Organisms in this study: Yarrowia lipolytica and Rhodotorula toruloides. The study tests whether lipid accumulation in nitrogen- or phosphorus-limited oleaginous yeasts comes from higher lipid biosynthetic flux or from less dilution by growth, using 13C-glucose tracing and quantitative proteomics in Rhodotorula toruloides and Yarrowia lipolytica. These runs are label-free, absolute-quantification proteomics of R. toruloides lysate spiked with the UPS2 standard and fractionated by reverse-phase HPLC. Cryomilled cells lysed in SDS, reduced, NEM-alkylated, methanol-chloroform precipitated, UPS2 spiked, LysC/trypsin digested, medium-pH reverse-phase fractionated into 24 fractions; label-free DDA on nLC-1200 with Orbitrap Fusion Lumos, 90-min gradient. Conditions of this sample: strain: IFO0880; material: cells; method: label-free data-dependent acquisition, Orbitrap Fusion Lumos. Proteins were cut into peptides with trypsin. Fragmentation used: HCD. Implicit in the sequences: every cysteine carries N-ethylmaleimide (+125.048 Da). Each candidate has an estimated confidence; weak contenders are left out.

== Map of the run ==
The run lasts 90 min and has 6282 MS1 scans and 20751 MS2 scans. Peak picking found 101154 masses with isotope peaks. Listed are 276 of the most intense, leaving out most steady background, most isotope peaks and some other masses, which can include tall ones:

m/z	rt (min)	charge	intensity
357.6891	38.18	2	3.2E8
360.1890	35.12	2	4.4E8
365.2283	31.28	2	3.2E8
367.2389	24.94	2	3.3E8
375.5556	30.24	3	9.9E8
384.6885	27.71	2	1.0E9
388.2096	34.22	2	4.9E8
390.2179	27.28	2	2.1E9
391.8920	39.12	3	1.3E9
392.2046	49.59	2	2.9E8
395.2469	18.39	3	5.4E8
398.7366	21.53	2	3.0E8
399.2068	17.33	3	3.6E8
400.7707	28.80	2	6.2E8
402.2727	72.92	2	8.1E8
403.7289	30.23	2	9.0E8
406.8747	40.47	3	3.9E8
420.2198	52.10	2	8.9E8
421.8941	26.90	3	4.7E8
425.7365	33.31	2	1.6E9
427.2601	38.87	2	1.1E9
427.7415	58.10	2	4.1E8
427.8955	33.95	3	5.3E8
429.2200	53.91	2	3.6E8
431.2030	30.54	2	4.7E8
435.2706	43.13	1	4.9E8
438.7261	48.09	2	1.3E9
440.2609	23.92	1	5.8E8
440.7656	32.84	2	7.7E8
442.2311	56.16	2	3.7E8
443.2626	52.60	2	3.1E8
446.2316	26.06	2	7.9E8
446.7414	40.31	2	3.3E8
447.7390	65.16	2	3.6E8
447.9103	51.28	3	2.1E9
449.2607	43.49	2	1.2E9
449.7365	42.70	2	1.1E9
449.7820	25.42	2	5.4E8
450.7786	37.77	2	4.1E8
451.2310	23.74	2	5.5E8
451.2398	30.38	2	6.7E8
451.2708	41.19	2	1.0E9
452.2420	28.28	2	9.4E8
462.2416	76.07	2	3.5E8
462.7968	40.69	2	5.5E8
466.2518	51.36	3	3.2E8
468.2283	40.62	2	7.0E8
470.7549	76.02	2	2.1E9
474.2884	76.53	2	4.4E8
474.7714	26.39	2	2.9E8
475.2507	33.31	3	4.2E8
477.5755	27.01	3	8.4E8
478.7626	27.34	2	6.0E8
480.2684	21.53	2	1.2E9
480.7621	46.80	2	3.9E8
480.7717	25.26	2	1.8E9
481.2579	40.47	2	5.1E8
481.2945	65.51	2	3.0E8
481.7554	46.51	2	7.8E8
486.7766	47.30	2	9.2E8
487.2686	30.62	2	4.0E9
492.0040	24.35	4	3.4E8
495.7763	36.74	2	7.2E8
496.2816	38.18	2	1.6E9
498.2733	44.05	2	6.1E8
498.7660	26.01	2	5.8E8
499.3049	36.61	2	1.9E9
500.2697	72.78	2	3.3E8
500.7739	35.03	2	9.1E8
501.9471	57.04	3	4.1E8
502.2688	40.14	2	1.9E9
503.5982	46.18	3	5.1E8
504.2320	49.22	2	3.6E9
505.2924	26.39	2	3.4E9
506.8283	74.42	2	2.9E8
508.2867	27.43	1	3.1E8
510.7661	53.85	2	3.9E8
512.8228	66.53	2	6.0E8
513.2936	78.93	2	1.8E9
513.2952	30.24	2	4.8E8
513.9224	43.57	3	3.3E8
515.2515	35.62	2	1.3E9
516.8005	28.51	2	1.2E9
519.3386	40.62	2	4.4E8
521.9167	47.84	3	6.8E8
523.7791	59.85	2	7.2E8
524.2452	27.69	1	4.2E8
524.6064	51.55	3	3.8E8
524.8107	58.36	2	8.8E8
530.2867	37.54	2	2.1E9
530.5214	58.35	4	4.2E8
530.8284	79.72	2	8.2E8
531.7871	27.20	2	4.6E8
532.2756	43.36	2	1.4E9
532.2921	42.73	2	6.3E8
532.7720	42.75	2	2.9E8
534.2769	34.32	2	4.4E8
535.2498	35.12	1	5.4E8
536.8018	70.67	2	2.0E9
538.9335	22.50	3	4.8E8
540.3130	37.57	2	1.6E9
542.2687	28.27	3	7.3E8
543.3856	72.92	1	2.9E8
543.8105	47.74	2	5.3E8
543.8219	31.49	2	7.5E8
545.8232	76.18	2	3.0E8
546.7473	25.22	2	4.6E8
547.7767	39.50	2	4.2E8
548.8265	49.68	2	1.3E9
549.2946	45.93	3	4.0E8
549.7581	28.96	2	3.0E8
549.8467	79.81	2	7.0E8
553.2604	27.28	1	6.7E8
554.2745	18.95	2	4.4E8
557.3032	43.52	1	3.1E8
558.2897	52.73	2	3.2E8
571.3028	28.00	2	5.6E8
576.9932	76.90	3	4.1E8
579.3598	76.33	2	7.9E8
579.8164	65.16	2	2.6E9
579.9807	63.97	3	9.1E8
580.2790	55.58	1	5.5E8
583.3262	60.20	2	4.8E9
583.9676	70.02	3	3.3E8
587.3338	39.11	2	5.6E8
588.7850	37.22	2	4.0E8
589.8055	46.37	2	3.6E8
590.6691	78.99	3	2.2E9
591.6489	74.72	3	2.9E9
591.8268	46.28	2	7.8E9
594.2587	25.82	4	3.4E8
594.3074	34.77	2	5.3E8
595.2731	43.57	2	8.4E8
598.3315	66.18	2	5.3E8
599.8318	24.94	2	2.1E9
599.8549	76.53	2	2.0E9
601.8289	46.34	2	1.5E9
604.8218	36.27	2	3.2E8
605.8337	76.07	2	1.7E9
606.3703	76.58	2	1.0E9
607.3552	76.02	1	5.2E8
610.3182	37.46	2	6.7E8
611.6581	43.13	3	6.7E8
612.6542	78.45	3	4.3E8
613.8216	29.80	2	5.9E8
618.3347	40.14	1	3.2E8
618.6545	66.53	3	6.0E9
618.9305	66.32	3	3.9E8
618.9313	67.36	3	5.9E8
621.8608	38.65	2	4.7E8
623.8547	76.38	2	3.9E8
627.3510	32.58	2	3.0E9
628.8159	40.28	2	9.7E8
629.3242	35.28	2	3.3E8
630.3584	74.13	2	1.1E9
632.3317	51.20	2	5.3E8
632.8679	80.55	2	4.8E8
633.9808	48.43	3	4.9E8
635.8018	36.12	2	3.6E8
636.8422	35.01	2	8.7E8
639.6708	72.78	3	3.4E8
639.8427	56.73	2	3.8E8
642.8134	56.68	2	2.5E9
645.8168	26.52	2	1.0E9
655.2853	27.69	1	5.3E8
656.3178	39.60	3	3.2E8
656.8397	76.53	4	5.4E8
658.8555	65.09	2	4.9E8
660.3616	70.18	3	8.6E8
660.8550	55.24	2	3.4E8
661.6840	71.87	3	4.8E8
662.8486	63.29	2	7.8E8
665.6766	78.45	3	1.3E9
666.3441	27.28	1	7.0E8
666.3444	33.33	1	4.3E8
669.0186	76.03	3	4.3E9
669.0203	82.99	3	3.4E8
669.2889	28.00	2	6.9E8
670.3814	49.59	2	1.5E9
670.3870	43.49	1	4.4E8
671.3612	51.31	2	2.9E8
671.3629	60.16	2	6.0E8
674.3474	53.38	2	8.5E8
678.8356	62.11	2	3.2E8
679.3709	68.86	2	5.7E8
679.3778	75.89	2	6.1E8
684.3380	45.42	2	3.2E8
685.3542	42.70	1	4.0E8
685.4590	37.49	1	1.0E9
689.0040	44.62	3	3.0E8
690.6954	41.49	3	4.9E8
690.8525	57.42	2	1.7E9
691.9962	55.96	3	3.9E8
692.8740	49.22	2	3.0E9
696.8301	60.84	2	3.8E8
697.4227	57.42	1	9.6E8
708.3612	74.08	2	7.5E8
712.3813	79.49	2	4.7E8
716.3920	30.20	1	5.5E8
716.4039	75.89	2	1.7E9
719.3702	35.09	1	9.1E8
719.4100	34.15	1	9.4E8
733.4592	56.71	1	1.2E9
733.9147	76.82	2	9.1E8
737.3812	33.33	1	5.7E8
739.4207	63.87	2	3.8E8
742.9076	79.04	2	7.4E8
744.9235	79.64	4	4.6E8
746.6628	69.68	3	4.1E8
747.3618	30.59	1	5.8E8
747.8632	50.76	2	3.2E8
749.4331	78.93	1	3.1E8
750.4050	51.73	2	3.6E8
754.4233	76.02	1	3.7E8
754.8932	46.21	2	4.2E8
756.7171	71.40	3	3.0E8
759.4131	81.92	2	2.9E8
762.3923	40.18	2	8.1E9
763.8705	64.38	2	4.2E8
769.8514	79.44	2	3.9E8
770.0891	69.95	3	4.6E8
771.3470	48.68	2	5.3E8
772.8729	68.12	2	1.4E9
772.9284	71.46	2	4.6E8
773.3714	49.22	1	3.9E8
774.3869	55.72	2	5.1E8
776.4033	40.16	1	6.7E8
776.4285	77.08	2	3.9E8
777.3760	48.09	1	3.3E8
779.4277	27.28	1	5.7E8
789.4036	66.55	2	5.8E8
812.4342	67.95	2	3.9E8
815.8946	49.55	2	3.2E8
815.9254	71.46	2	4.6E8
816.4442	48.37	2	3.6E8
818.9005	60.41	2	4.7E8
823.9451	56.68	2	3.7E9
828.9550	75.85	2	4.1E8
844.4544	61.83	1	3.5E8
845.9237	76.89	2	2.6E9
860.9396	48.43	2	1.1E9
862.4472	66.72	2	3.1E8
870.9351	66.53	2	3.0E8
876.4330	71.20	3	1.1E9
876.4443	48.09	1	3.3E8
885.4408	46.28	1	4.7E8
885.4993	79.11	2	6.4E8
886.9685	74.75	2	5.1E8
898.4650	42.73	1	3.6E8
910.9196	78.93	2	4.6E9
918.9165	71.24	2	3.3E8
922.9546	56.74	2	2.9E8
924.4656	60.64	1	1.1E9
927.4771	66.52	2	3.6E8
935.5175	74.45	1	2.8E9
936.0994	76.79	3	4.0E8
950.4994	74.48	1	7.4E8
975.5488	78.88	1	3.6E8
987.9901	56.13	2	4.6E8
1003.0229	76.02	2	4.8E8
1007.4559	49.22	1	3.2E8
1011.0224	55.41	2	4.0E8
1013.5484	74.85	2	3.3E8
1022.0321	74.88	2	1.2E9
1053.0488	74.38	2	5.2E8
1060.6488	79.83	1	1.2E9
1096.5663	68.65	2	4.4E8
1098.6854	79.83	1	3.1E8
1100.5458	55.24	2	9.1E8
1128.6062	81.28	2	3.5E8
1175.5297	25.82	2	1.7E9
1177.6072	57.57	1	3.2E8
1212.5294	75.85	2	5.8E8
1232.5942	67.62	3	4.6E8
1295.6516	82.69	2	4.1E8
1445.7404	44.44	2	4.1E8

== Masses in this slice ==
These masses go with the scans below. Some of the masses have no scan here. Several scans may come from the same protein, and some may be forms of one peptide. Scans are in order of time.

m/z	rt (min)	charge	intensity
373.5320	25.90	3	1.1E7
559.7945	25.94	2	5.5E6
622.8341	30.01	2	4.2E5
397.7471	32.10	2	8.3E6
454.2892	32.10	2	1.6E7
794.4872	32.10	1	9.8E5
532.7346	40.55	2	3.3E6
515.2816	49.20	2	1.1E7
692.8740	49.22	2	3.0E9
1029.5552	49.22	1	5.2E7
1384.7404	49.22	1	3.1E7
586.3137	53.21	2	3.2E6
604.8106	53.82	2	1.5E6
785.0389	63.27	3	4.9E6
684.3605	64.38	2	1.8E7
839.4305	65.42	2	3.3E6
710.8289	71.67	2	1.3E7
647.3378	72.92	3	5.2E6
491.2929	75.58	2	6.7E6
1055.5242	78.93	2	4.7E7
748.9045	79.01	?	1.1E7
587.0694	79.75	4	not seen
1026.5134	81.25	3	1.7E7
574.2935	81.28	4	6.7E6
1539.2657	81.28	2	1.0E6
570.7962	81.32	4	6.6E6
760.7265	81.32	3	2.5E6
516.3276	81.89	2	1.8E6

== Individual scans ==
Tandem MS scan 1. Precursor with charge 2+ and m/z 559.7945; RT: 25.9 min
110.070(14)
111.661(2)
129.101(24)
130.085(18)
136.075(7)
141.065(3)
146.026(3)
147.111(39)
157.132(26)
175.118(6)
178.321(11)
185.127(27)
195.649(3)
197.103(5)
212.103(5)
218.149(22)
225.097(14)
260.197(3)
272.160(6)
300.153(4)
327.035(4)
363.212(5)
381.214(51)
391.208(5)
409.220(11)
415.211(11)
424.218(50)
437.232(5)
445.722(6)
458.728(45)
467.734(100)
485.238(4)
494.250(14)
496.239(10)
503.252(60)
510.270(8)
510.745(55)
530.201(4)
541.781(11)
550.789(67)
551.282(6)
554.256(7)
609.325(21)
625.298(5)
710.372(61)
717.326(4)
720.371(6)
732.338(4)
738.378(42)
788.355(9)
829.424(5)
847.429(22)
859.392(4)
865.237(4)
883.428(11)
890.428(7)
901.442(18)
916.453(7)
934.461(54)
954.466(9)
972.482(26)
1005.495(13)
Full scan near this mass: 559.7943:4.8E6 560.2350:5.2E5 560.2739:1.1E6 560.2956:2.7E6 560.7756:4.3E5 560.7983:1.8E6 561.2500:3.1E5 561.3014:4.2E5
Candidate peptides:
- LASHTLDYAK 0.99
From: RHTO0S08e01464g1_1 (RHTO0S_08e01464g, A0A061B1R1)
Ion assignments:
  147.111 y1
  218.149 y2
  381.214 y3
  496.239 y4
  609.325 y5
  710.372 y6
  847.429 y7
  424.218 y7++
  934.461 y8
  467.734 y8++
  1005.495 y9
  503.252 y9++
  185.127 b2
  272.160 b3
  409.220 b4
  510.270 b5
  738.378 b7
  901.442 b8
  972.482 b9
  129.101 y1-H2O
  130.085 y1-NH3
  829.424 y7-H2O
  415.211 y7-H2O++
  916.453 y8-H2O
  458.728 y8-H2O++
  494.250 y9-H2O++
  391.208 b4-H2O
  720.371 b7-H2O
  883.428 b8-H2O
  954.466 b9-H2O
  157.132 a2
  550.789 precursor-H2O++
  551.282 precursor-NH3++
  197.103 int SH-CO
  225.097 int SH
  110.070 immonium H
  136.075 immonium Y

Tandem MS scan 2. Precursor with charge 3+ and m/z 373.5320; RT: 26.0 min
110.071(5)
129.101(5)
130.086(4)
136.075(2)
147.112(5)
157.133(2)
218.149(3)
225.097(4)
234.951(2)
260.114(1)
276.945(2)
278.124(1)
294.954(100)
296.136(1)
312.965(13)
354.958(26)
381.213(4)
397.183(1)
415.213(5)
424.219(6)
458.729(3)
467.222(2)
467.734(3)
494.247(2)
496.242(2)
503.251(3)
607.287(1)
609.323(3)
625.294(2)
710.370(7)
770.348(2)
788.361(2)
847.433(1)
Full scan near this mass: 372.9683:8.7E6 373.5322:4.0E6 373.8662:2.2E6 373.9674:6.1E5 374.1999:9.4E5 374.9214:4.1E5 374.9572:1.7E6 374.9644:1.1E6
Same neutral mass as scan 1, at another charge and at about the same time. The peaks in common include that scan's y3, y4, y5, y6, y7, y7++, y8++ and y9++.
Candidate peptides:
- LASHTLDYAK 0.99
From: RHTO0S08e01464g1_1 (RHTO0S_08e01464g, A0A061B1R1)
Ion assignments:
  147.112 y1
  218.149 y2
  381.213 y3
  496.242 y4
  609.323 y5
  710.370 y6
  847.433 y7
  424.219 y7++
  467.734 y8++
  503.251 y9++
  129.101 y1-H2O
  130.086 y1-NH3
  415.213 y7-H2O++
  458.729 y8-H2O++
  494.247 y9-H2O++
  157.133 a2
  278.124 int ASH-H2O
  296.136 int ASH
  397.183 int ASHT
  467.222 int HTLD
  110.071 immonium H
  136.075 immonium Y

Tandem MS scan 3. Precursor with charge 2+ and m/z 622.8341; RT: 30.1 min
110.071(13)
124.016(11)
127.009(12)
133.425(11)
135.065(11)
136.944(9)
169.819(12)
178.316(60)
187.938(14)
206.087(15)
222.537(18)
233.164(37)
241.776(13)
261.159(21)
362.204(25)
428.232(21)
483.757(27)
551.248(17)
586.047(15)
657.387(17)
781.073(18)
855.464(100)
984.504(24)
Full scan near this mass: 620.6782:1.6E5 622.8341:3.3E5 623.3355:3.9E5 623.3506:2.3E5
Candidate peptides:
- IFEPTPEGARK 0.45
- anything else 0.55
From: RNA helicase (RHTO0S_01e00298g, A0A061AD61), if the peptide is right
Ion assignments:
  855.464 y8
  428.232 y8++
  984.504 y9
  261.159 b2
  483.757 y9-H2O++
  233.164 a2
  362.204 a3

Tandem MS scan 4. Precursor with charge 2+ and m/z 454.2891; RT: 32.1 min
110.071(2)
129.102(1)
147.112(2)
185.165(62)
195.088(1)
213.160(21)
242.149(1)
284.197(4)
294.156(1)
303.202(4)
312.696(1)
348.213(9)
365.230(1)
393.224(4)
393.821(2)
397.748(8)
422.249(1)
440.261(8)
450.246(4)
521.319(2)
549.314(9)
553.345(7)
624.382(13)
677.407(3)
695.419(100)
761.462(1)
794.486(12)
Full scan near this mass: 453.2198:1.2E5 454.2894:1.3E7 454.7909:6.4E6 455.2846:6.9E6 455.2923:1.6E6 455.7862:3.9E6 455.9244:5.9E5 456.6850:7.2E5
Candidate peptides:
- LVAALHGVK 0.99
From: VWFA domain-containing protein (FGENESH: predicted gene_1.63, A0A0K3C6D2)
Ion assignments:
  147.112 y1
  303.202 y3
  440.261 y4
  553.345 y5
  624.382 y6
  312.696 y6++
  695.419 y7
  348.213 y7++
  794.486 y8
  397.748 y8++
  213.160 b2
  284.197 b3
  761.462 b8
  129.102 y1-H2O
  422.249 y4-H2O
  185.165 a2
  195.088 int HG
  242.149 int VAA
  294.156 int HGV
  393.224 int AALH
  110.071 immonium H

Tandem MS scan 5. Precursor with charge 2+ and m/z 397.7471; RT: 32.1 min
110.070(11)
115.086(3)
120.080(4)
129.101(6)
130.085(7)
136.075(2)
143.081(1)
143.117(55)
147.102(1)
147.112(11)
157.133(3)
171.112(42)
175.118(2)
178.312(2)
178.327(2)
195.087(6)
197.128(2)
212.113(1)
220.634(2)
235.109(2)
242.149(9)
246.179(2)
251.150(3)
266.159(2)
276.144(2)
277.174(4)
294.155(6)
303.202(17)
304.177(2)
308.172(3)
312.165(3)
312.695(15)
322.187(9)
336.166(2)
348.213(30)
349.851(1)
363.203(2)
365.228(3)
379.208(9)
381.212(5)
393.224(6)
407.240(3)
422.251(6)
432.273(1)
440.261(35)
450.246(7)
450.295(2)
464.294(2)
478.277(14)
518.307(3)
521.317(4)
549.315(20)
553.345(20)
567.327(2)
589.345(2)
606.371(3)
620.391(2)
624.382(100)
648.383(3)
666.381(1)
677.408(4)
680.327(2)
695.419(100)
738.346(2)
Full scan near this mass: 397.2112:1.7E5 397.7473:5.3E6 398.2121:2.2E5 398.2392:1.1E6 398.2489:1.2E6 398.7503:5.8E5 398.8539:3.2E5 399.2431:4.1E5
Against scan 4, the neutral mass is about 113.08 Da lighter. The two peak together, so the shorter may have broken off the longer in the ion source. Shared peaks include scan 4's y1, y3, y4, y5, y6, y6++, y7 and y7++. Moved by the same mass: scan 4's b3 to 171.112 (b2 here), b8 to 648.383 (b7 here).
Candidate peptides:
- VAALHGVK 0.99
From: VWFA domain-containing protein (FGENESH: predicted gene_1.63, A0A0K3C6D2)
Ion assignments:
  147.112 y1
  246.179 y2
  303.202 y3
  440.261 y4
  220.634 y4++
  553.345 y5
  277.174 y5++
  624.382 y6
  312.695 y6++
  695.419 y7
  348.213 y7++
  171.112 b2
  242.149 b3
  549.315 b6
  648.383 b7
  129.101 y1-H2O
  130.085 y1-NH3
  422.251 y4-H2O
  266.159 b6-H2O++
  143.117 a2
  521.317 a6
  620.391 a7
  115.086 int AA-CO
  143.081 int AA
  195.087 int HG
  251.150 int LH
  294.155 int HGV
  308.172 int LHG
  322.187 int ALH
  379.208 int ALHG
  393.224 int AALH
  407.240 int LHGV
  110.070 immonium H

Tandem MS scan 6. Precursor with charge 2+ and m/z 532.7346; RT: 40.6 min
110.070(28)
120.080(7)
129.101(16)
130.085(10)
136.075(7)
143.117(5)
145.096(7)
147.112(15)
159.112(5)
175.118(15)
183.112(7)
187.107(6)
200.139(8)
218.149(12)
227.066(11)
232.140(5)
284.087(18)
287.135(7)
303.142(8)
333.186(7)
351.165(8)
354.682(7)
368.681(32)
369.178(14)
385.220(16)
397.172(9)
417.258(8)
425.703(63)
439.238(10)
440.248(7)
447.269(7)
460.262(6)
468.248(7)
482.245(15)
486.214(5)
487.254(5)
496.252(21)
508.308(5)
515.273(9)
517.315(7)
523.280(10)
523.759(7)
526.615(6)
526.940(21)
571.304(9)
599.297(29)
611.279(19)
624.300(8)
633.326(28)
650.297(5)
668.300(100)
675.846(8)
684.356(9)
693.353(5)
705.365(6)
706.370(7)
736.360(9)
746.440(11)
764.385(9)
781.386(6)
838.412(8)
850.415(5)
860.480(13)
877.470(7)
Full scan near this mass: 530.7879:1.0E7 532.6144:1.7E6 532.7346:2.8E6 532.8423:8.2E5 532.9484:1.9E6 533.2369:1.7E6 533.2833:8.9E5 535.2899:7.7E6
Candidate peptides:
- EN(-nh3)GLGDYTGR 0.75
- anything else 0.25
From: Transketolase (AAT19DRAFT_15631, A0A2T0A7S1), if the peptide is right
Ion assignments:
  175.118 y1
  232.140 y2
  333.186 y3
  496.252 y4
  611.279 y5
  668.300 y6
  781.386 y7
  838.412 y8
  227.066 b2
  284.087 b3
  397.172 b4
  650.297 y6-H2O
  369.178 a4
  136.075 immonium Y

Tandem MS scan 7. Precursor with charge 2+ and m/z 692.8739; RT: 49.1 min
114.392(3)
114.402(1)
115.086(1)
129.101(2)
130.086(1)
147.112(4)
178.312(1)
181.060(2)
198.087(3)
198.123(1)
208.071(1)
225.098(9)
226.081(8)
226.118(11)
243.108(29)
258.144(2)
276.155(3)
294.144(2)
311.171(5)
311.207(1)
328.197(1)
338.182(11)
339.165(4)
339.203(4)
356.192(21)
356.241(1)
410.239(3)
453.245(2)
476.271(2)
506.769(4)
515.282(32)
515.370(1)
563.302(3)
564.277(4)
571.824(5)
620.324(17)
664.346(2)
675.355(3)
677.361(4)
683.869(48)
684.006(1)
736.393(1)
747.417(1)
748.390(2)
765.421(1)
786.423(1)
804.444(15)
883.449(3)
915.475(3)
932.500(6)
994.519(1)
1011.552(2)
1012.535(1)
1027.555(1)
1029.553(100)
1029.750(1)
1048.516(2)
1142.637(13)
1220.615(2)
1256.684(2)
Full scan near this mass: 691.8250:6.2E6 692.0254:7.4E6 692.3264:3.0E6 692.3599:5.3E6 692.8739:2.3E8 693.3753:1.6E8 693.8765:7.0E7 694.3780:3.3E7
Candidate peptides:
- QNLPQLAGSSIEK 0.99
From: Transketolase (AAT19DRAFT_15631, A0A2T0A7S1)
Ion assignments:
  147.112 y1
  276.155 y2
  476.271 y4
  563.302 y5
  620.324 y6
  804.444 y8
  932.500 y9
  1029.553 y10
  515.282 y10++
  1142.637 y11
  571.824 y11++
  1256.684 y12
  243.108 b2
  356.192 b3
  453.245 b4
  765.421 b7
  129.101 y1-H2O
  130.086 y1-NH3
  258.144 y2-H2O
  915.475 y9-NH3
  1011.552 y10-H2O
  1012.535 y10-NH3
  506.769 y10-NH3++
  225.098 b2-H2O
  226.081 b2-NH3
  338.182 b3-H2O
  339.165 b3-NH3
  564.277 b5-NH3
  677.361 b6-NH3
  747.417 b7-H2O
  748.390 b7-NH3
  1220.615 b12-H2O
  328.197 a3
  683.869 precursor-H2O++
  198.123 int PQ-CO
  226.118 int PQ
  339.203 int LPQ
  410.239 int PQLA

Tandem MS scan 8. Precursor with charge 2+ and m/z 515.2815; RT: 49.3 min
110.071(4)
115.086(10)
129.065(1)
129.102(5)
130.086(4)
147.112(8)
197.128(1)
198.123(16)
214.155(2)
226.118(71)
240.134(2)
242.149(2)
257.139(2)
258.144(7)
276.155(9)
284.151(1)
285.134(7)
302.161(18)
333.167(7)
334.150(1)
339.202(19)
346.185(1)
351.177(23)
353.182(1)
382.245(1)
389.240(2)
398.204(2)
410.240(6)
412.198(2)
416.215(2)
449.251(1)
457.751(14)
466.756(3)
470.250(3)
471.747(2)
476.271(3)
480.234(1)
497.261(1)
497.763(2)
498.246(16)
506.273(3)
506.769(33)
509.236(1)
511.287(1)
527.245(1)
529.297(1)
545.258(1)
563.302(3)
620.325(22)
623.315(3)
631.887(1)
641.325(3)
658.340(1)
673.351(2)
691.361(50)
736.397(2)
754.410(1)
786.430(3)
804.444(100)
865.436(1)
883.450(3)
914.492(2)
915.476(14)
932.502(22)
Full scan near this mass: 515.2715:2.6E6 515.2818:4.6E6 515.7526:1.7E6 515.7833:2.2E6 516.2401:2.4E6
Relative to scan 7, this peptide measures about 355.18 Da lighter. The two peak together, so the shorter may have broken off the longer in the ion source. The peaks in common include that scan's y1, y2, y4, y5, y6, y8 and y9. Shifted by that mass: scan 7's b7 to 410.240 (b4 here).
Candidate peptides:
- PQLAGSSIEK 0.99
From: Transketolase (AAT19DRAFT_15631, A0A2T0A7S1)
Ion assignments:
  147.112 y1
  276.155 y2
  389.240 y3
  476.271 y4
  563.302 y5
  620.325 y6
  691.361 y7
  346.185 y7++
  804.444 y8
  932.502 y9
  466.756 y9++
  226.118 b2
  339.202 b3
  410.240 b4
  641.325 b7
  754.410 b8
  883.450 b9
  129.102 y1-H2O
  130.086 y1-NH3
  258.144 y2-H2O
  673.351 y7-H2O
  786.430 y8-H2O
  914.492 y9-H2O
  915.476 y9-NH3
  457.751 y9-H2O++
  449.251 b5-H2O
  623.315 b7-H2O
  736.397 b8-H2O
  865.436 b9-H2O
  198.123 a2
  382.245 a4
  506.273 precursor-H2O++
  506.769 precursor-NH3++
  129.065 int AG
  214.155 int QL-CO
  242.149 int QL

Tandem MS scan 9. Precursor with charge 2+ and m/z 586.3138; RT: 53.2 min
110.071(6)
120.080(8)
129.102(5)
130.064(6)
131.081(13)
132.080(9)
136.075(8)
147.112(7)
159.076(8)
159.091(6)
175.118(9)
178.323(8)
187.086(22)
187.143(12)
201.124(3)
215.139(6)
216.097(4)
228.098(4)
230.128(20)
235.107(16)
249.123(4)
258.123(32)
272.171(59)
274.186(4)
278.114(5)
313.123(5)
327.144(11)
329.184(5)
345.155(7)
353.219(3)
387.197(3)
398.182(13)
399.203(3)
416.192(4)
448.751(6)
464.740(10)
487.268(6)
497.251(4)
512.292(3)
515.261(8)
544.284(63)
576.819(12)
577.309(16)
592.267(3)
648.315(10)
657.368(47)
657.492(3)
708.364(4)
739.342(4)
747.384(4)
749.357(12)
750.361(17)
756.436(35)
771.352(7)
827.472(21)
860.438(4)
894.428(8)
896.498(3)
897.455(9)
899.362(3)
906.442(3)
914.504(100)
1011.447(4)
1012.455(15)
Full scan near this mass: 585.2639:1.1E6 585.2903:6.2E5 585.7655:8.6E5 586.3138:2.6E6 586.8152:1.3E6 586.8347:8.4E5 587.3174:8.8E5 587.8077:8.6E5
Candidate peptides:
- AWSAVLPNASR 0.99
From: Peptide transporter MTD1 (FGENESH: predicted gene_10.32, A0A0K3CI67)
Ion assignments:
  175.118 y1
  544.284 y5
  657.368 y6
  329.184 y6++
  756.436 y7
  827.472 y8
  914.504 y9
  258.123 b2
  345.155 b3
  416.192 b4
  515.261 b5
  896.498 y9-H2O
  448.751 y9-H2O++
  327.144 b3-H2O
  398.182 b4-H2O
  497.251 b5-H2O
  230.128 a2
  487.268 a5
  577.309 precursor-H2O++
  131.081 int SA-CO
  159.076 int SA
  159.091 immonium W

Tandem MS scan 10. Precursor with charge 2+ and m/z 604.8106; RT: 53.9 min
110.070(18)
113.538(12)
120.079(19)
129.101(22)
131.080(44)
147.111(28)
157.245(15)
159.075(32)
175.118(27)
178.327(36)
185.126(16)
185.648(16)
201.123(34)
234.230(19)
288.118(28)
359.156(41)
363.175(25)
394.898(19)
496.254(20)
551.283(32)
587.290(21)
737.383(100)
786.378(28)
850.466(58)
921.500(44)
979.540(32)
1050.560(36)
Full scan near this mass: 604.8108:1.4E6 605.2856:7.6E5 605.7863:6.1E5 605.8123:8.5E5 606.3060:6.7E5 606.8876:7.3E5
Candidate peptides:
- SAEAISVFAADK 0.99
From: Peptide transporter MTD1 (FGENESH: predicted gene_10.32, A0A0K3CI67)
Ion assignments:
  147.111 y1
  551.283 y5
  737.383 y7
  850.466 y8
  921.500 y9
  1050.560 y10
  159.075 b2
  288.118 b3
  359.156 b4
  129.101 y1-H2O
  131.080 a2
  201.123 int IS
  120.079 immonium F

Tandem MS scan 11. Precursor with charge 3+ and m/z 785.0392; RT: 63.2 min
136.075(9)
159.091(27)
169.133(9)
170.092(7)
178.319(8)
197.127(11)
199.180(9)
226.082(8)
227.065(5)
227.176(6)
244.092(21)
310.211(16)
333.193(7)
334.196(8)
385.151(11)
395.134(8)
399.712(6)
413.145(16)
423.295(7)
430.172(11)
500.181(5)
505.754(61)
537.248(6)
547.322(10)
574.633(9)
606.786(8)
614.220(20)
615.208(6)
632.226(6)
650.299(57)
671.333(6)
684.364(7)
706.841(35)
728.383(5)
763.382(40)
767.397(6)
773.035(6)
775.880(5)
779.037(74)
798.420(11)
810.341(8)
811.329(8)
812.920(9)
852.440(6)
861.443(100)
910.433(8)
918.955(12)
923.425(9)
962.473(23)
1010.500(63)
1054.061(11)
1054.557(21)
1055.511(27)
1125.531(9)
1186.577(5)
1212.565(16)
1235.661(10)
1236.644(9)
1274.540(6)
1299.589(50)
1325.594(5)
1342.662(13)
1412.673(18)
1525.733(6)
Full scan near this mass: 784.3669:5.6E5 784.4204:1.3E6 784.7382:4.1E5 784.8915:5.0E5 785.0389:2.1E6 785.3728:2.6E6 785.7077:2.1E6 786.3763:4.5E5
Candidate peptides:
- QDWSDPVLISSDPDNHSLTAR 0.99
From: Fungal specific transcription factor domain-domain containing protein (FGENESH: predicted gene_11.131, A0A0K3CJF2)
Ion assignments:
  547.322 y5
  798.420 y7
  399.712 y7++
  1010.500 y9
  505.754 y9++
  1125.531 y10
  1212.565 y11
  606.786 y11++
  1299.589 y12
  650.299 y12++
  1412.673 y13
  706.841 y13++
  763.382 y14++
  812.920 y15++
  861.443 y16++
  918.955 y17++
  962.473 y18++
  1055.511 y19++
  244.092 b2
  430.172 b3
  632.226 b5
  852.440 y16-H2O++
  226.082 b2-H2O
  227.065 b2-NH3
  413.145 b3-NH3
  500.181 b4-NH3
  614.220 b5-H2O
  615.208 b5-NH3
  810.341 b7-H2O
  811.329 b7-NH3
  923.425 b8-H2O
  1325.594 b12-H2O
  779.037 precursor-H2O+++
  169.133 int PV-CO
  197.127 int PV
  199.180 int LI-CO
  227.176 int LI
  310.211 int PVL
  423.295 int PVLI
  159.091 immonium W

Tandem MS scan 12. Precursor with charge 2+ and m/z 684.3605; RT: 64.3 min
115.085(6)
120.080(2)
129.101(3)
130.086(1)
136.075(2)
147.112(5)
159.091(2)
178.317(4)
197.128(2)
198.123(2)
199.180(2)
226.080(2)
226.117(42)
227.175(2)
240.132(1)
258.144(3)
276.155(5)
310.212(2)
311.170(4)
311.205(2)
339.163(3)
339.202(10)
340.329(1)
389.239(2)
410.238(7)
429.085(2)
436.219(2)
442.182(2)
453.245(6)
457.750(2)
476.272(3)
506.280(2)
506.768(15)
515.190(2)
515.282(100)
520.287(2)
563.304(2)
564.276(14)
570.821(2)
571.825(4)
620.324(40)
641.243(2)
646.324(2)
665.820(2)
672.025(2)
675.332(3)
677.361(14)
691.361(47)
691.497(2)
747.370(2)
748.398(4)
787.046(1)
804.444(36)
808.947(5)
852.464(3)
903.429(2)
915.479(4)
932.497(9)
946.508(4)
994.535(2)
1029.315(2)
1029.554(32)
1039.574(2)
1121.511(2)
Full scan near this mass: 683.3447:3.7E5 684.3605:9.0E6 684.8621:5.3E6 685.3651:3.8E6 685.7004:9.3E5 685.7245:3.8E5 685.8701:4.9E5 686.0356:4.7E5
Compared with scan 7, this peptide measures about 17.03 Da lighter. The peaks in common include that scan's y4, y5, y6, y8, y9, y10, y10++ and y11++. Shifted by that mass: scan 7's b2 to 226.080, b3 to 339.163, b4 to 436.219, b7 to 748.398.
Candidate peptides:
- (pyro)-QNLPQLAGSSIEK 0.99
From: Transketolase (AAT19DRAFT_15631, A0A2T0A7S1)
Ion assignments:
  147.112 y1
  276.155 y2
  389.239 y3
  476.272 y4
  563.304 y5
  620.324 y6
  691.361 y7
  804.444 y8
  932.497 y9
  1029.554 y10
  515.282 y10++
  571.825 y11++
  226.080 b2
  339.163 b3
  436.219 b4
  564.276 b5
  677.361 b6
  748.398 b7
  129.101 y1-H2O
  130.086 y1-NH3
  258.144 y2-H2O
  915.479 y9-NH3
  457.750 y9-H2O++
  506.280 y10-H2O++
  506.768 y10-NH3++
  311.170 a3
  198.123 int PQ-CO
  226.117 int PQ
  339.202 int LPQ
  410.238 int PQLA
  453.245 int NLPQ

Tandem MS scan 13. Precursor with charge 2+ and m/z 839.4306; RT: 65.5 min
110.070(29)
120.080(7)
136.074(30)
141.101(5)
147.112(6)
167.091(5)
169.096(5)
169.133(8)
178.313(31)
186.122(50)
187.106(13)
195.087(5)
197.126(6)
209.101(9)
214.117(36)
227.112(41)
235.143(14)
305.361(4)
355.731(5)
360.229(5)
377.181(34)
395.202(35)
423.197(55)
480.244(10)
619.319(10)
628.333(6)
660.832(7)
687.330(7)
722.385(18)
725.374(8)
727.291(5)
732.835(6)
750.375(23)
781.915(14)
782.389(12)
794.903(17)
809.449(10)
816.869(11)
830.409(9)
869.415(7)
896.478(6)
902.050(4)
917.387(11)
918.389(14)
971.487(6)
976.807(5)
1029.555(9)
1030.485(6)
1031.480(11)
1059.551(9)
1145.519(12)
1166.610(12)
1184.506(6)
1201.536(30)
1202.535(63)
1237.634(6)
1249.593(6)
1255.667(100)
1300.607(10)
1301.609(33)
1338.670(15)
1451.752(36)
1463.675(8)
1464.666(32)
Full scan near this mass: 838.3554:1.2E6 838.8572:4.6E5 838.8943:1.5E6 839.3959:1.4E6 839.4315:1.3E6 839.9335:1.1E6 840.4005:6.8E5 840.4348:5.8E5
Candidate peptides:
- DLGHPVYSPLSTAIHA 0.99
From: Transketolase (AAT19DRAFT_15631, A0A2T0A7S1)
Ion assignments:
  227.112 y2
  809.449 y8
  896.478 y9
  1059.551 y10
  1255.667 y12
  628.333 y12++
  725.374 y14++
  781.915 y15++
  423.197 b4
  619.319 b6
  782.389 b7
  869.415 b8
  1338.670 b13
  1451.752 b14
  794.903 b15++
  209.101 y2-H2O
  1237.634 y12-H2O
  660.832 b13-H2O++
  395.202 a4
  110.070 immonium H
  136.074 immonium Y

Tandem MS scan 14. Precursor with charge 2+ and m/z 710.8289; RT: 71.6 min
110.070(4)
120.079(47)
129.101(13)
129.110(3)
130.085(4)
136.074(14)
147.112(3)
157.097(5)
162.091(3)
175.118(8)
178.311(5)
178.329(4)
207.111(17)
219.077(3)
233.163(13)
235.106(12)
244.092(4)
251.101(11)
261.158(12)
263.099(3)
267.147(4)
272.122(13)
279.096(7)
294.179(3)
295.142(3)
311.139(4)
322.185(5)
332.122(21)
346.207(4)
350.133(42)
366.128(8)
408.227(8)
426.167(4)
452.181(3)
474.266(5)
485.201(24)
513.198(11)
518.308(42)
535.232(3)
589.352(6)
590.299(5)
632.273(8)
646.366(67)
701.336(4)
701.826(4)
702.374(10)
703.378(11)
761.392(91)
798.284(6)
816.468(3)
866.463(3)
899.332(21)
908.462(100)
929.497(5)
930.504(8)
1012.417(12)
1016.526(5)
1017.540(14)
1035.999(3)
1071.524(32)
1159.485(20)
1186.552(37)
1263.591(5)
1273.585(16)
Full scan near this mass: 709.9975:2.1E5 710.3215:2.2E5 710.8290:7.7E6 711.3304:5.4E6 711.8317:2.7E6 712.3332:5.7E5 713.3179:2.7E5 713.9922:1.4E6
Candidate peptides:
- FSDYFDGAPVFR 0.99
From: RNA helicase (RHTO0S_01e00298g, A0A061AD61)
Ion assignments:
  175.118 y1
  322.185 y2
  518.308 y4
  646.366 y6
  761.392 y7
  908.462 y8
  1071.524 y9
  1186.552 y10
  1273.585 y11
  235.106 b2
  350.133 b3
  513.198 b4
  332.122 b3-H2O
  207.111 a2
  485.201 a4
  701.826 precursor-H2O++
  244.092 int DGA
  251.101 int DY-CO
  279.096 int DY
  311.139 int YF
  366.128 int SDY
  426.167 int DYF
  120.079 immonium F
  136.074 immonium Y

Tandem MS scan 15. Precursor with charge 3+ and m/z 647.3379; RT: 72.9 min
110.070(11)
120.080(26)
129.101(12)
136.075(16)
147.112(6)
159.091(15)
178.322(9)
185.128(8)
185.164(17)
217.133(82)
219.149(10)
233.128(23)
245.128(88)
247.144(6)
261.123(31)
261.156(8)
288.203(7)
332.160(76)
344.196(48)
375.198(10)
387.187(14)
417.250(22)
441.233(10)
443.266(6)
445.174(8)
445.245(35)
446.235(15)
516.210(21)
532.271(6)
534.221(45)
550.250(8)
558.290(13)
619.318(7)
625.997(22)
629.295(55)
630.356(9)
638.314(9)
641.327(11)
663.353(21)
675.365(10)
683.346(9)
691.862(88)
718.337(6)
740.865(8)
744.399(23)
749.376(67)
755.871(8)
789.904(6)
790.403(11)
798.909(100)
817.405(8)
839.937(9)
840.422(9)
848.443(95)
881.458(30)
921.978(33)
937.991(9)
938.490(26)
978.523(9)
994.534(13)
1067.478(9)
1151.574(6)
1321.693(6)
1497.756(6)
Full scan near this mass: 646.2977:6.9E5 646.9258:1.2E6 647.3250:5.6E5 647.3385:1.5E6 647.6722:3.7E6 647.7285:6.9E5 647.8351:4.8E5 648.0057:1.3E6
Candidate peptides: no confident match

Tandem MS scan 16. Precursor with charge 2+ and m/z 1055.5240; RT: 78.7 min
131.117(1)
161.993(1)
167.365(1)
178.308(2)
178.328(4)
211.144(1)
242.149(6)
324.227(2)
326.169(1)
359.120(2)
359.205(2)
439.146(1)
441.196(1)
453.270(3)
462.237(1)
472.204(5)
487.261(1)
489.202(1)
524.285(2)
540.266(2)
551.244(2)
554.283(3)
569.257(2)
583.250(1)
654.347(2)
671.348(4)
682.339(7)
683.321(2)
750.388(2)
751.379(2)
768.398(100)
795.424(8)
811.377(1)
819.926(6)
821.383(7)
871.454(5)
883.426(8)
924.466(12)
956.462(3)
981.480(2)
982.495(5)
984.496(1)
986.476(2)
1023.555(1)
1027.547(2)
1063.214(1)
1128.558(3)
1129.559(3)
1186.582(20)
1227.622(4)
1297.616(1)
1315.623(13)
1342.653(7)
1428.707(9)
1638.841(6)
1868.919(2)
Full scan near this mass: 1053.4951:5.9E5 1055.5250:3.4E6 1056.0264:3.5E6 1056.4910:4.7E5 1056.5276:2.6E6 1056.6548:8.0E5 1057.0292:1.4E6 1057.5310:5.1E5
Candidate peptides:
- LQDDPLLEGFVDPPSQRPS 0.99
From: Uncharacterized protein (AAT19DRAFT_15954, A0A2T0A5A1)
Ion assignments:
  359.205 y3
  487.261 y4
  671.348 y6
  768.398 y7
  883.426 y8
  982.495 y9
  1129.559 y10
  1186.582 y11
  1315.623 y12
  1428.707 y13
  1638.841 y15
  819.926 y15++
  1868.919 y17
  242.149 b2
  472.204 b4
  569.257 b5
  682.339 b6
  795.424 b7
  924.466 b8
  981.480 b9
  1128.558 b10
  1227.622 b11
  1342.653 b12
  750.388 y7-H2O
  751.379 y7-NH3
  1297.616 y12-H2O
  551.244 b5-H2O
  654.347 a6
  211.144 int PL
  324.227 int PLL
  326.169 int DPL
  359.120 int QDD
  441.196 int DDPL
  453.270 int PLLE

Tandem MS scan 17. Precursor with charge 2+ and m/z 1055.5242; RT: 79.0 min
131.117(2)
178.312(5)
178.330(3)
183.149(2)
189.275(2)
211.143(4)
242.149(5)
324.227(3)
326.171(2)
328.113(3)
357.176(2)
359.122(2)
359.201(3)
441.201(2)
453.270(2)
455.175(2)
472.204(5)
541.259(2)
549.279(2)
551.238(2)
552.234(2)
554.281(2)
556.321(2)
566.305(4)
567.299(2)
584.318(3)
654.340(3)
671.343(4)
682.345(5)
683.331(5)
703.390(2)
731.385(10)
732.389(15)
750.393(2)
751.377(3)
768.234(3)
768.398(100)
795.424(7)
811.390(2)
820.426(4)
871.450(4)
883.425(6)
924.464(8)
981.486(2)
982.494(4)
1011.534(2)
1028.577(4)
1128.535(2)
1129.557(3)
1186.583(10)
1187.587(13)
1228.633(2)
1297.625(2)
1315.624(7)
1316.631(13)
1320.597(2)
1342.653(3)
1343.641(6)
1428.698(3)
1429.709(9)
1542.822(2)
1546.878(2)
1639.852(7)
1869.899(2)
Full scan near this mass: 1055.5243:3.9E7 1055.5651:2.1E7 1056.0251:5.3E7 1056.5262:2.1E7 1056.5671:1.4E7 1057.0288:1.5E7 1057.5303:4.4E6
Same precursor as scan 16 and at about the same time. The peaks in common include that scan's y6, y7, y8, y9, y10, y11, y12 and y13.
Candidate peptides:
- LQDDPLLEGFVDPPSQRPS 0.99
From: Uncharacterized protein (AAT19DRAFT_15954, A0A2T0A5A1)
Ion assignments:
  359.201 y3
  671.343 y6
  768.398 y7
  883.425 y8
  982.494 y9
  1129.557 y10
  1186.583 y11
  1315.624 y12
  1428.698 y13
  242.149 b2
  357.176 b3
  472.204 b4
  682.345 b6
  795.424 b7
  924.464 b8
  981.486 b9
  1342.653 b12
  750.393 y7-H2O
  751.377 y7-NH3
  1297.625 y12-H2O
  455.175 b4-NH3
  551.238 b5-H2O
  552.234 b5-NH3
  654.340 a6
  183.149 int PL-CO
  211.143 int PL
  324.227 int PLL
  326.171 int DPL
  328.113 int DDP
  453.270 int PLLE
  566.305 int PPSQR
  1187.587 y11 M+1

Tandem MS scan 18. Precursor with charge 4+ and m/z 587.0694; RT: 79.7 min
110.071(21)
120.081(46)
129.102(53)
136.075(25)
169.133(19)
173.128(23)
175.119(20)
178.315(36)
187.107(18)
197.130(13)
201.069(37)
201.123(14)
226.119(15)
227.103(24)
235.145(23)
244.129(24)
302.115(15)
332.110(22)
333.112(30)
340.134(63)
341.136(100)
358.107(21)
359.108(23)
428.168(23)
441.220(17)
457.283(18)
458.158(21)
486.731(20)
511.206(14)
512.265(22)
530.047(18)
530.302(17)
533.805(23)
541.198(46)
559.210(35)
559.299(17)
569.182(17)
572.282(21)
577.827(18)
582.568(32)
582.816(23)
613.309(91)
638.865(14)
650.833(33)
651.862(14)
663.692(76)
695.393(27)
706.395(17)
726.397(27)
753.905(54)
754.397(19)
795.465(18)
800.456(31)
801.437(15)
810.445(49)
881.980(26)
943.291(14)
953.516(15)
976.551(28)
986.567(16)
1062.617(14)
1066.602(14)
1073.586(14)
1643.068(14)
Candidate peptides:
- IDKPEYPLSHVLNLLTAHER 0.99
From: RINT-1 family protein (AAT19DRAFT_15997, A0A2T0A5E6)
Ion assignments:
  175.119 y1
  441.220 y3
  512.265 y4
  613.309 y5
  726.397 y6
  953.516 y8
  1066.602 y9
  533.805 y9++
  651.862 y11++
  695.393 y12++
  800.456 y14++
  881.980 y15++
  663.692 y17+++
  706.395 y18+++
  530.047 y18++++
  753.905 b13++
  810.445 b14++
  801.437 b14-H2O++
  201.123 a2
  582.568 precursor-H2O++++
  582.816 precursor-NH3++++
  110.071 immonium H
  136.075 immonium Y
  530.302 y18++++ M+1

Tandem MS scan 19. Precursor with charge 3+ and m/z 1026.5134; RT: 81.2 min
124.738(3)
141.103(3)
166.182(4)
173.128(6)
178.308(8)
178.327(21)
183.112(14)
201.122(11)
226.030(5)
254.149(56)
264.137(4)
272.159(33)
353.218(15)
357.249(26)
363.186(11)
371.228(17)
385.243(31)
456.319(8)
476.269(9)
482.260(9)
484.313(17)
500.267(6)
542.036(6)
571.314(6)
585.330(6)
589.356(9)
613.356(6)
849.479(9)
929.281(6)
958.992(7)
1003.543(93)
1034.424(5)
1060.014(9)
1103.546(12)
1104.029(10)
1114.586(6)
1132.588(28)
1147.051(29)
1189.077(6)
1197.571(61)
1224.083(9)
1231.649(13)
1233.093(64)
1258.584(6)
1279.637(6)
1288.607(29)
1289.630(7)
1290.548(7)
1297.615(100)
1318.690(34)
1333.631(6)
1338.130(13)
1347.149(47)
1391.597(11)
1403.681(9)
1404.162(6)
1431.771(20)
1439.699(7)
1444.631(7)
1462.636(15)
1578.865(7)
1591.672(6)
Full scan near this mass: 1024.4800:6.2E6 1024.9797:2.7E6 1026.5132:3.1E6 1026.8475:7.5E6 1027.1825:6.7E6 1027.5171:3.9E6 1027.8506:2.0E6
Candidate peptides:
- LSALVEATSSSDNSHFLSVEPGPYLLSEK 0.99
From: VWFA domain-containing protein (FGENESH: predicted gene_1.63, A0A0K3C6D2)
Ion assignments:
  363.186 y3
  476.269 y4
  589.356 y5
  849.479 y7
  1003.543 y9
  1132.588 y10
  1231.649 y11
  1318.690 y12
  1431.771 y13
  1578.865 y14
  958.992 y17++
  1060.014 y19++
  1103.546 y20++
  1147.051 y21++
  1197.571 y22++
  1233.093 y23++
  1297.615 y24++
  1347.149 y25++
  1403.681 y26++
  201.122 b2
  272.159 b3
  385.243 b4
  484.313 b5
  613.356 b6
  1114.586 y10-H2O
  1189.077 y22-NH3++
  1224.083 y23-H2O++
  1288.607 y24-H2O++
  1338.130 y25-H2O++
  183.112 b2-H2O
  254.149 b3-H2O
  1258.584 b13-NH3
  173.128 a2
  357.249 a4
  456.319 a5
  371.228 int SALV

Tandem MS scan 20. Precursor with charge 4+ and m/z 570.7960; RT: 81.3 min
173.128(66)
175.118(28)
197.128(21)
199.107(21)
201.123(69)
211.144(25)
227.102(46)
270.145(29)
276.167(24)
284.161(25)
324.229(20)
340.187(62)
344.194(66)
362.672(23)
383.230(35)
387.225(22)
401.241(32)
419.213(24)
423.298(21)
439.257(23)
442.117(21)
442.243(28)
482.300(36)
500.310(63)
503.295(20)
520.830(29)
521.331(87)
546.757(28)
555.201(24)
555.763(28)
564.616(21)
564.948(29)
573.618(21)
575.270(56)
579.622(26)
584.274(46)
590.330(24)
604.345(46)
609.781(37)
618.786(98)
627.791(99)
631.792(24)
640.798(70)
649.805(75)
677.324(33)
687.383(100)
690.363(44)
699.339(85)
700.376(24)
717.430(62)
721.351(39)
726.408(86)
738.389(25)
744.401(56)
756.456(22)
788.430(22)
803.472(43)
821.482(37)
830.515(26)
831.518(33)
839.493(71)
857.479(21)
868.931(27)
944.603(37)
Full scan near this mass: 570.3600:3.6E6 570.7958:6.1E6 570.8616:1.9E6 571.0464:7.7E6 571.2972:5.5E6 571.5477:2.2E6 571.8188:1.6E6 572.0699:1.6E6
Candidate peptides:
- LSTVVPELVSGSADLTPSNLTR + an aluminium ion in place of three protons (+23.958 Da) (site open) 0.90
From: Transketolase (AAT19DRAFT_15631, A0A2T0A7S1)
Ion assignments:
  175.118 y1
  276.167 y2
  503.295 y4
  590.330 y5
  687.383 y6
  344.194 y6++
  788.430 y7
  721.351 y14++
  201.123 b2
  401.241 b4
  500.310 b5
  726.408 b7
  839.493 b8
  284.161 b3-H2O
  383.230 b4-H2O
  482.300 b5-H2O
  821.482 b8-H2O
  173.128 a2
  340.187 int PEL
  387.225 int STVV
  439.257 int VPEL

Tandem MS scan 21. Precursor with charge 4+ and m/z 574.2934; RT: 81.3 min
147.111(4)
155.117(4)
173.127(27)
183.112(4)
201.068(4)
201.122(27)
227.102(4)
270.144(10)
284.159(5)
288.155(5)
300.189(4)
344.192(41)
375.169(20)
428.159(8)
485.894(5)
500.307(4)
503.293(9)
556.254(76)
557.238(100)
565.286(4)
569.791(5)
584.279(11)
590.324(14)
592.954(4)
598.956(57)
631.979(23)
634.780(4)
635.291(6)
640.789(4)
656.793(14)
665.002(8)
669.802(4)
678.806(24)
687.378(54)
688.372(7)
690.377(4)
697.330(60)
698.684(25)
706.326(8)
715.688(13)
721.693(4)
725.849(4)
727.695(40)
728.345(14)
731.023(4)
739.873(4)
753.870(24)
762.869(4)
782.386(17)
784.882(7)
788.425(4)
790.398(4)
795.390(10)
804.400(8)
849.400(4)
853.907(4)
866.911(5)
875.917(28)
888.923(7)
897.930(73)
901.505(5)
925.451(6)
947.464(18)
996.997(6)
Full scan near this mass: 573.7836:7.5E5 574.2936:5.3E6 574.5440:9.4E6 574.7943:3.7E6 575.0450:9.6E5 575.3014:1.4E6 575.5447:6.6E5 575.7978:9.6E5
Relative to scan 20, the neutral mass is about 13.99 Da heavier. Recurring here: that scan's b2, b5, y4, y5, y6, y6++ and y7. Moved by the same mass, divided by the ion's charge: scan 20's y14++ to 728.345.
Candidate peptides:
- LSTVVPELVSGSADLTPSNLTR and a calcium ion in place of two protons (+37.947 Da), position not fixed by the fragments 0.90
From: Transketolase (AAT19DRAFT_15631, A0A2T0A7S1)
Ion assignments:
  503.293 y4
  590.324 y5
  687.378 y6
  344.192 y6++
  788.425 y7
  901.505 y8
  635.291 y12++
  678.806 y13++
  728.345 y14++
  784.882 y15++
  849.400 y16++
  897.930 y17++
  947.464 y18++
  996.997 y19++
  201.122 b2
  500.307 b5
  669.802 y13-H2O++
  888.923 y17-H2O++
  183.112 b2-H2O
  284.159 b3-H2O
  173.127 a2
  569.791 precursor-H2O++++
  270.144 int STV-H2O
  288.155 int STV
  300.189 int TVV

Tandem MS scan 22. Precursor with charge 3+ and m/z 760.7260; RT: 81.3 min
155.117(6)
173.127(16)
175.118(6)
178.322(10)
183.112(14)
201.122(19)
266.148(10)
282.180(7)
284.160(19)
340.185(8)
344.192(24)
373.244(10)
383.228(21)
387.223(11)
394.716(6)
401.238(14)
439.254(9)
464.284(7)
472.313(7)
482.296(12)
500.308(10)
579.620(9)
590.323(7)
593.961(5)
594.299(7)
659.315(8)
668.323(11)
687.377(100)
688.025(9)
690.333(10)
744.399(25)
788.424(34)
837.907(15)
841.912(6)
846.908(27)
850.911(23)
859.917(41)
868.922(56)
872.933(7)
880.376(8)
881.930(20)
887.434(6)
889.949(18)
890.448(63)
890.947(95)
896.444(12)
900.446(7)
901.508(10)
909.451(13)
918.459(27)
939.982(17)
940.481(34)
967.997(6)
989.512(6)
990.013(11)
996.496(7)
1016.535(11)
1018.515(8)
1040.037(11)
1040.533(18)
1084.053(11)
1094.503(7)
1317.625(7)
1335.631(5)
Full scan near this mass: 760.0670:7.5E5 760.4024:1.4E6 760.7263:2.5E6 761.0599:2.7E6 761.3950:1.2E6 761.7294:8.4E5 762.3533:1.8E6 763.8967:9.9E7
The same neutral mass as scan 20, in a different charge state and at about the same time. A modification may sit on another residue here, which would move the fragments between the two sites. The peaks in common include that scan's b2, b4, b5, y1, y5, y6, y6++ and y7.
Candidate peptides:
- LSTVVPELVSGSADLTPSNLTR, carrying an aluminium ion in place of three protons (+23.958 Da) at an undetermined site 0.90
From: Transketolase (AAT19DRAFT_15631, A0A2T0A7S1)
Ion assignments:
  175.118 y1
  590.323 y5
  687.377 y6
  344.192 y6++
  788.424 y7
  394.716 y7++
  901.508 y8
  1016.535 y9
  890.947 y17++
  940.481 y18++
  990.013 y19++
  1040.533 y20++
  1084.053 y21++
  201.122 b2
  401.238 b4
  500.308 b5
  881.930 y17-H2O++
  183.112 b2-H2O
  284.160 b3-H2O
  383.228 b4-H2O
  482.296 b5-H2O
  173.127 a2
  373.244 a4
  472.313 a5
  387.223 int STVV

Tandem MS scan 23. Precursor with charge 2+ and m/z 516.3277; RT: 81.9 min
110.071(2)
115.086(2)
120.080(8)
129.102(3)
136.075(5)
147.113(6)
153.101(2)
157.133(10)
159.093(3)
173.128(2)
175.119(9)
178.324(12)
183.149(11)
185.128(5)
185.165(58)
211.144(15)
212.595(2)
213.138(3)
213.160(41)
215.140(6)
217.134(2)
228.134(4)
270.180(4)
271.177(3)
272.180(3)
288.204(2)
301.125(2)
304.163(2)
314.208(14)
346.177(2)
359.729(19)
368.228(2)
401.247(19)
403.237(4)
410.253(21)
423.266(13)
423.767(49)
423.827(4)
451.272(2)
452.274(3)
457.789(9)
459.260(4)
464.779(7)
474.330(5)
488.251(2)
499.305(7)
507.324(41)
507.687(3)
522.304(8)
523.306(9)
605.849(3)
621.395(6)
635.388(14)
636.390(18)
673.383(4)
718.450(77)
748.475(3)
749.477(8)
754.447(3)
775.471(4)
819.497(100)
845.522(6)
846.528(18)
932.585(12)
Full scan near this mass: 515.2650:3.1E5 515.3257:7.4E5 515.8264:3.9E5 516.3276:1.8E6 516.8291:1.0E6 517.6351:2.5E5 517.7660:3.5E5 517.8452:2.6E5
Candidate peptides:
- VLTPFTLLK 0.99
From: Mitochondrial carrier protein (Rt10032_c05g2566, A0A511KDT9)
Ion assignments:
  147.113 y1
  474.330 y4
  621.395 y5
  718.450 y6
  359.729 y6++
  819.497 y7
  410.253 y7++
  932.585 y8
  213.160 b2
  314.208 b3
  129.102 y1-H2O
  401.247 y7-H2O++
  457.789 y8-H2O++
  754.447 b7-H2O
  185.165 a2
  507.324 precursor-H2O++
  215.140 int LT
  346.177 int TPF
  459.260 int LTPF
  120.080 immonium F

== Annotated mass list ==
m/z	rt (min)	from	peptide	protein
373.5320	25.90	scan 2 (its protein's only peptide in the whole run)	LASHTLDYAK	RHTO0S08e01464g1_1 (A0A061B1R1) (rests on one peptide)
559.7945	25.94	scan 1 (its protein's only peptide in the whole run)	LASHTLDYAK	RHTO0S08e01464g1_1 (A0A061B1R1) (rests on one peptide)
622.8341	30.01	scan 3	IFEPTPEGARK (only a guess)	RNA helicase (A0A061AD61), if the peptide is right
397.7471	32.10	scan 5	VAALHGVK	VWFA domain-containing protein (A0A0K3C6D2)
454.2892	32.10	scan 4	LVAALHGVK	VWFA domain-containing protein (A0A0K3C6D2)
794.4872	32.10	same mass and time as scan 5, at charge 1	VAALHGVK	VWFA domain-containing protein (A0A0K3C6D2)
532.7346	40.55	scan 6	EN(-nh3)GLGDYTGR (uncertain)	Transketolase (A0A2T0A7S1), if the peptide is right
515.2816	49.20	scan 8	PQLAGSSIEK	Transketolase (A0A2T0A7S1)
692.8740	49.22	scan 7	QNLPQLAGSSIEK	Transketolase (A0A2T0A7S1)
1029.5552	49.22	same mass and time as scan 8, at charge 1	PQLAGSSIEK	Transketolase (A0A2T0A7S1)
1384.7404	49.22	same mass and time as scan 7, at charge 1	QNLPQLAGSSIEK	Transketolase (A0A2T0A7S1)
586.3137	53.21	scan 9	AWSAVLPNASR	Peptide transporter MTD1 (A0A0K3CI67)
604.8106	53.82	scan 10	SAEAISVFAADK	Peptide transporter MTD1 (A0A0K3CI67)
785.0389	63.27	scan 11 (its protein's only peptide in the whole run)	QDWSDPVLISSDPDNHSLTAR	Fungal specific transcription factor domain-domain containing protein (A0A0K3CJF2) (rests on one peptide)
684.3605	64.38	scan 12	(pyro)-QNLPQLAGSSIEK	Transketolase (A0A2T0A7S1)
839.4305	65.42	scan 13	DLGHPVYSPLSTAIHA	Transketolase (A0A2T0A7S1)
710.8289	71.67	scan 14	FSDYFDGAPVFR	RNA helicase (A0A061AD61)
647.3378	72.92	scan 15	unknown	-
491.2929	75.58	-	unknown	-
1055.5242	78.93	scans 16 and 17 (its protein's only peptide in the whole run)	LQDDPLLEGFVDPPSQRPS	Uncharacterized protein (A0A2T0A5A1) (rests on one peptide)
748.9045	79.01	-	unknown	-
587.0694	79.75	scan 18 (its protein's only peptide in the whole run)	IDKPEYPLSHVLNLLTAHER	RINT-1 family protein (A0A2T0A5E6) (rests on one peptide)
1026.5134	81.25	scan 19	LSALVEATSSSDNSHFLSVEPGPYLLSEK	VWFA domain-containing protein (A0A0K3C6D2)
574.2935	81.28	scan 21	LSTVVPELVSGSADLTPSNLTR and a calcium ion in place of two protons (+37.947 Da), position not fixed by the fragments	Transketolase (A0A2T0A7S1)
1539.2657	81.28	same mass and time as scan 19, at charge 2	LSALVEATSSSDNSHFLSVEPGPYLLSEK	VWFA domain-containing protein (A0A0K3C6D2)
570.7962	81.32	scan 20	LSTVVPELVSGSADLTPSNLTR plus an aluminium ion in place of three protons (+23.958 Da), site not determined	Transketolase (A0A2T0A7S1)
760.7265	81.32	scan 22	LSTVVPELVSGSADLTPSNLTR with an aluminium ion in place of three protons (+23.958 Da); the site is not settled	Transketolase (A0A2T0A7S1)
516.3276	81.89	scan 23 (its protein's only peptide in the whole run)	VLTPFTLLK	Mitochondrial carrier protein (A0A511KDT9) (rests on one peptide)

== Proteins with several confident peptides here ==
- Scans 4, 5 and 19: 3 peptides of VWFA domain-containing protein (FGENESH: predicted gene_1.63, A0A0K3C6D2). These scans cover residues 72-80 and 177-205 of its 401 residues.
- Scans 7, 8, 12, 13, 20, 21 and 22: 4 peptides of Transketolase (AAT19DRAFT_15631, A0A2T0A7S1). These scans cover residues 371-392, 532-544 and 672-687 of its 687 residues. Scan 6 may belong here too.
- Scans 9 and 10: 2 peptides of Peptide transporter MTD1 (FGENESH: predicted gene_10.32, A0A0K3CI67). These scans cover residues 140-150 and 180-191 of its 775 residues.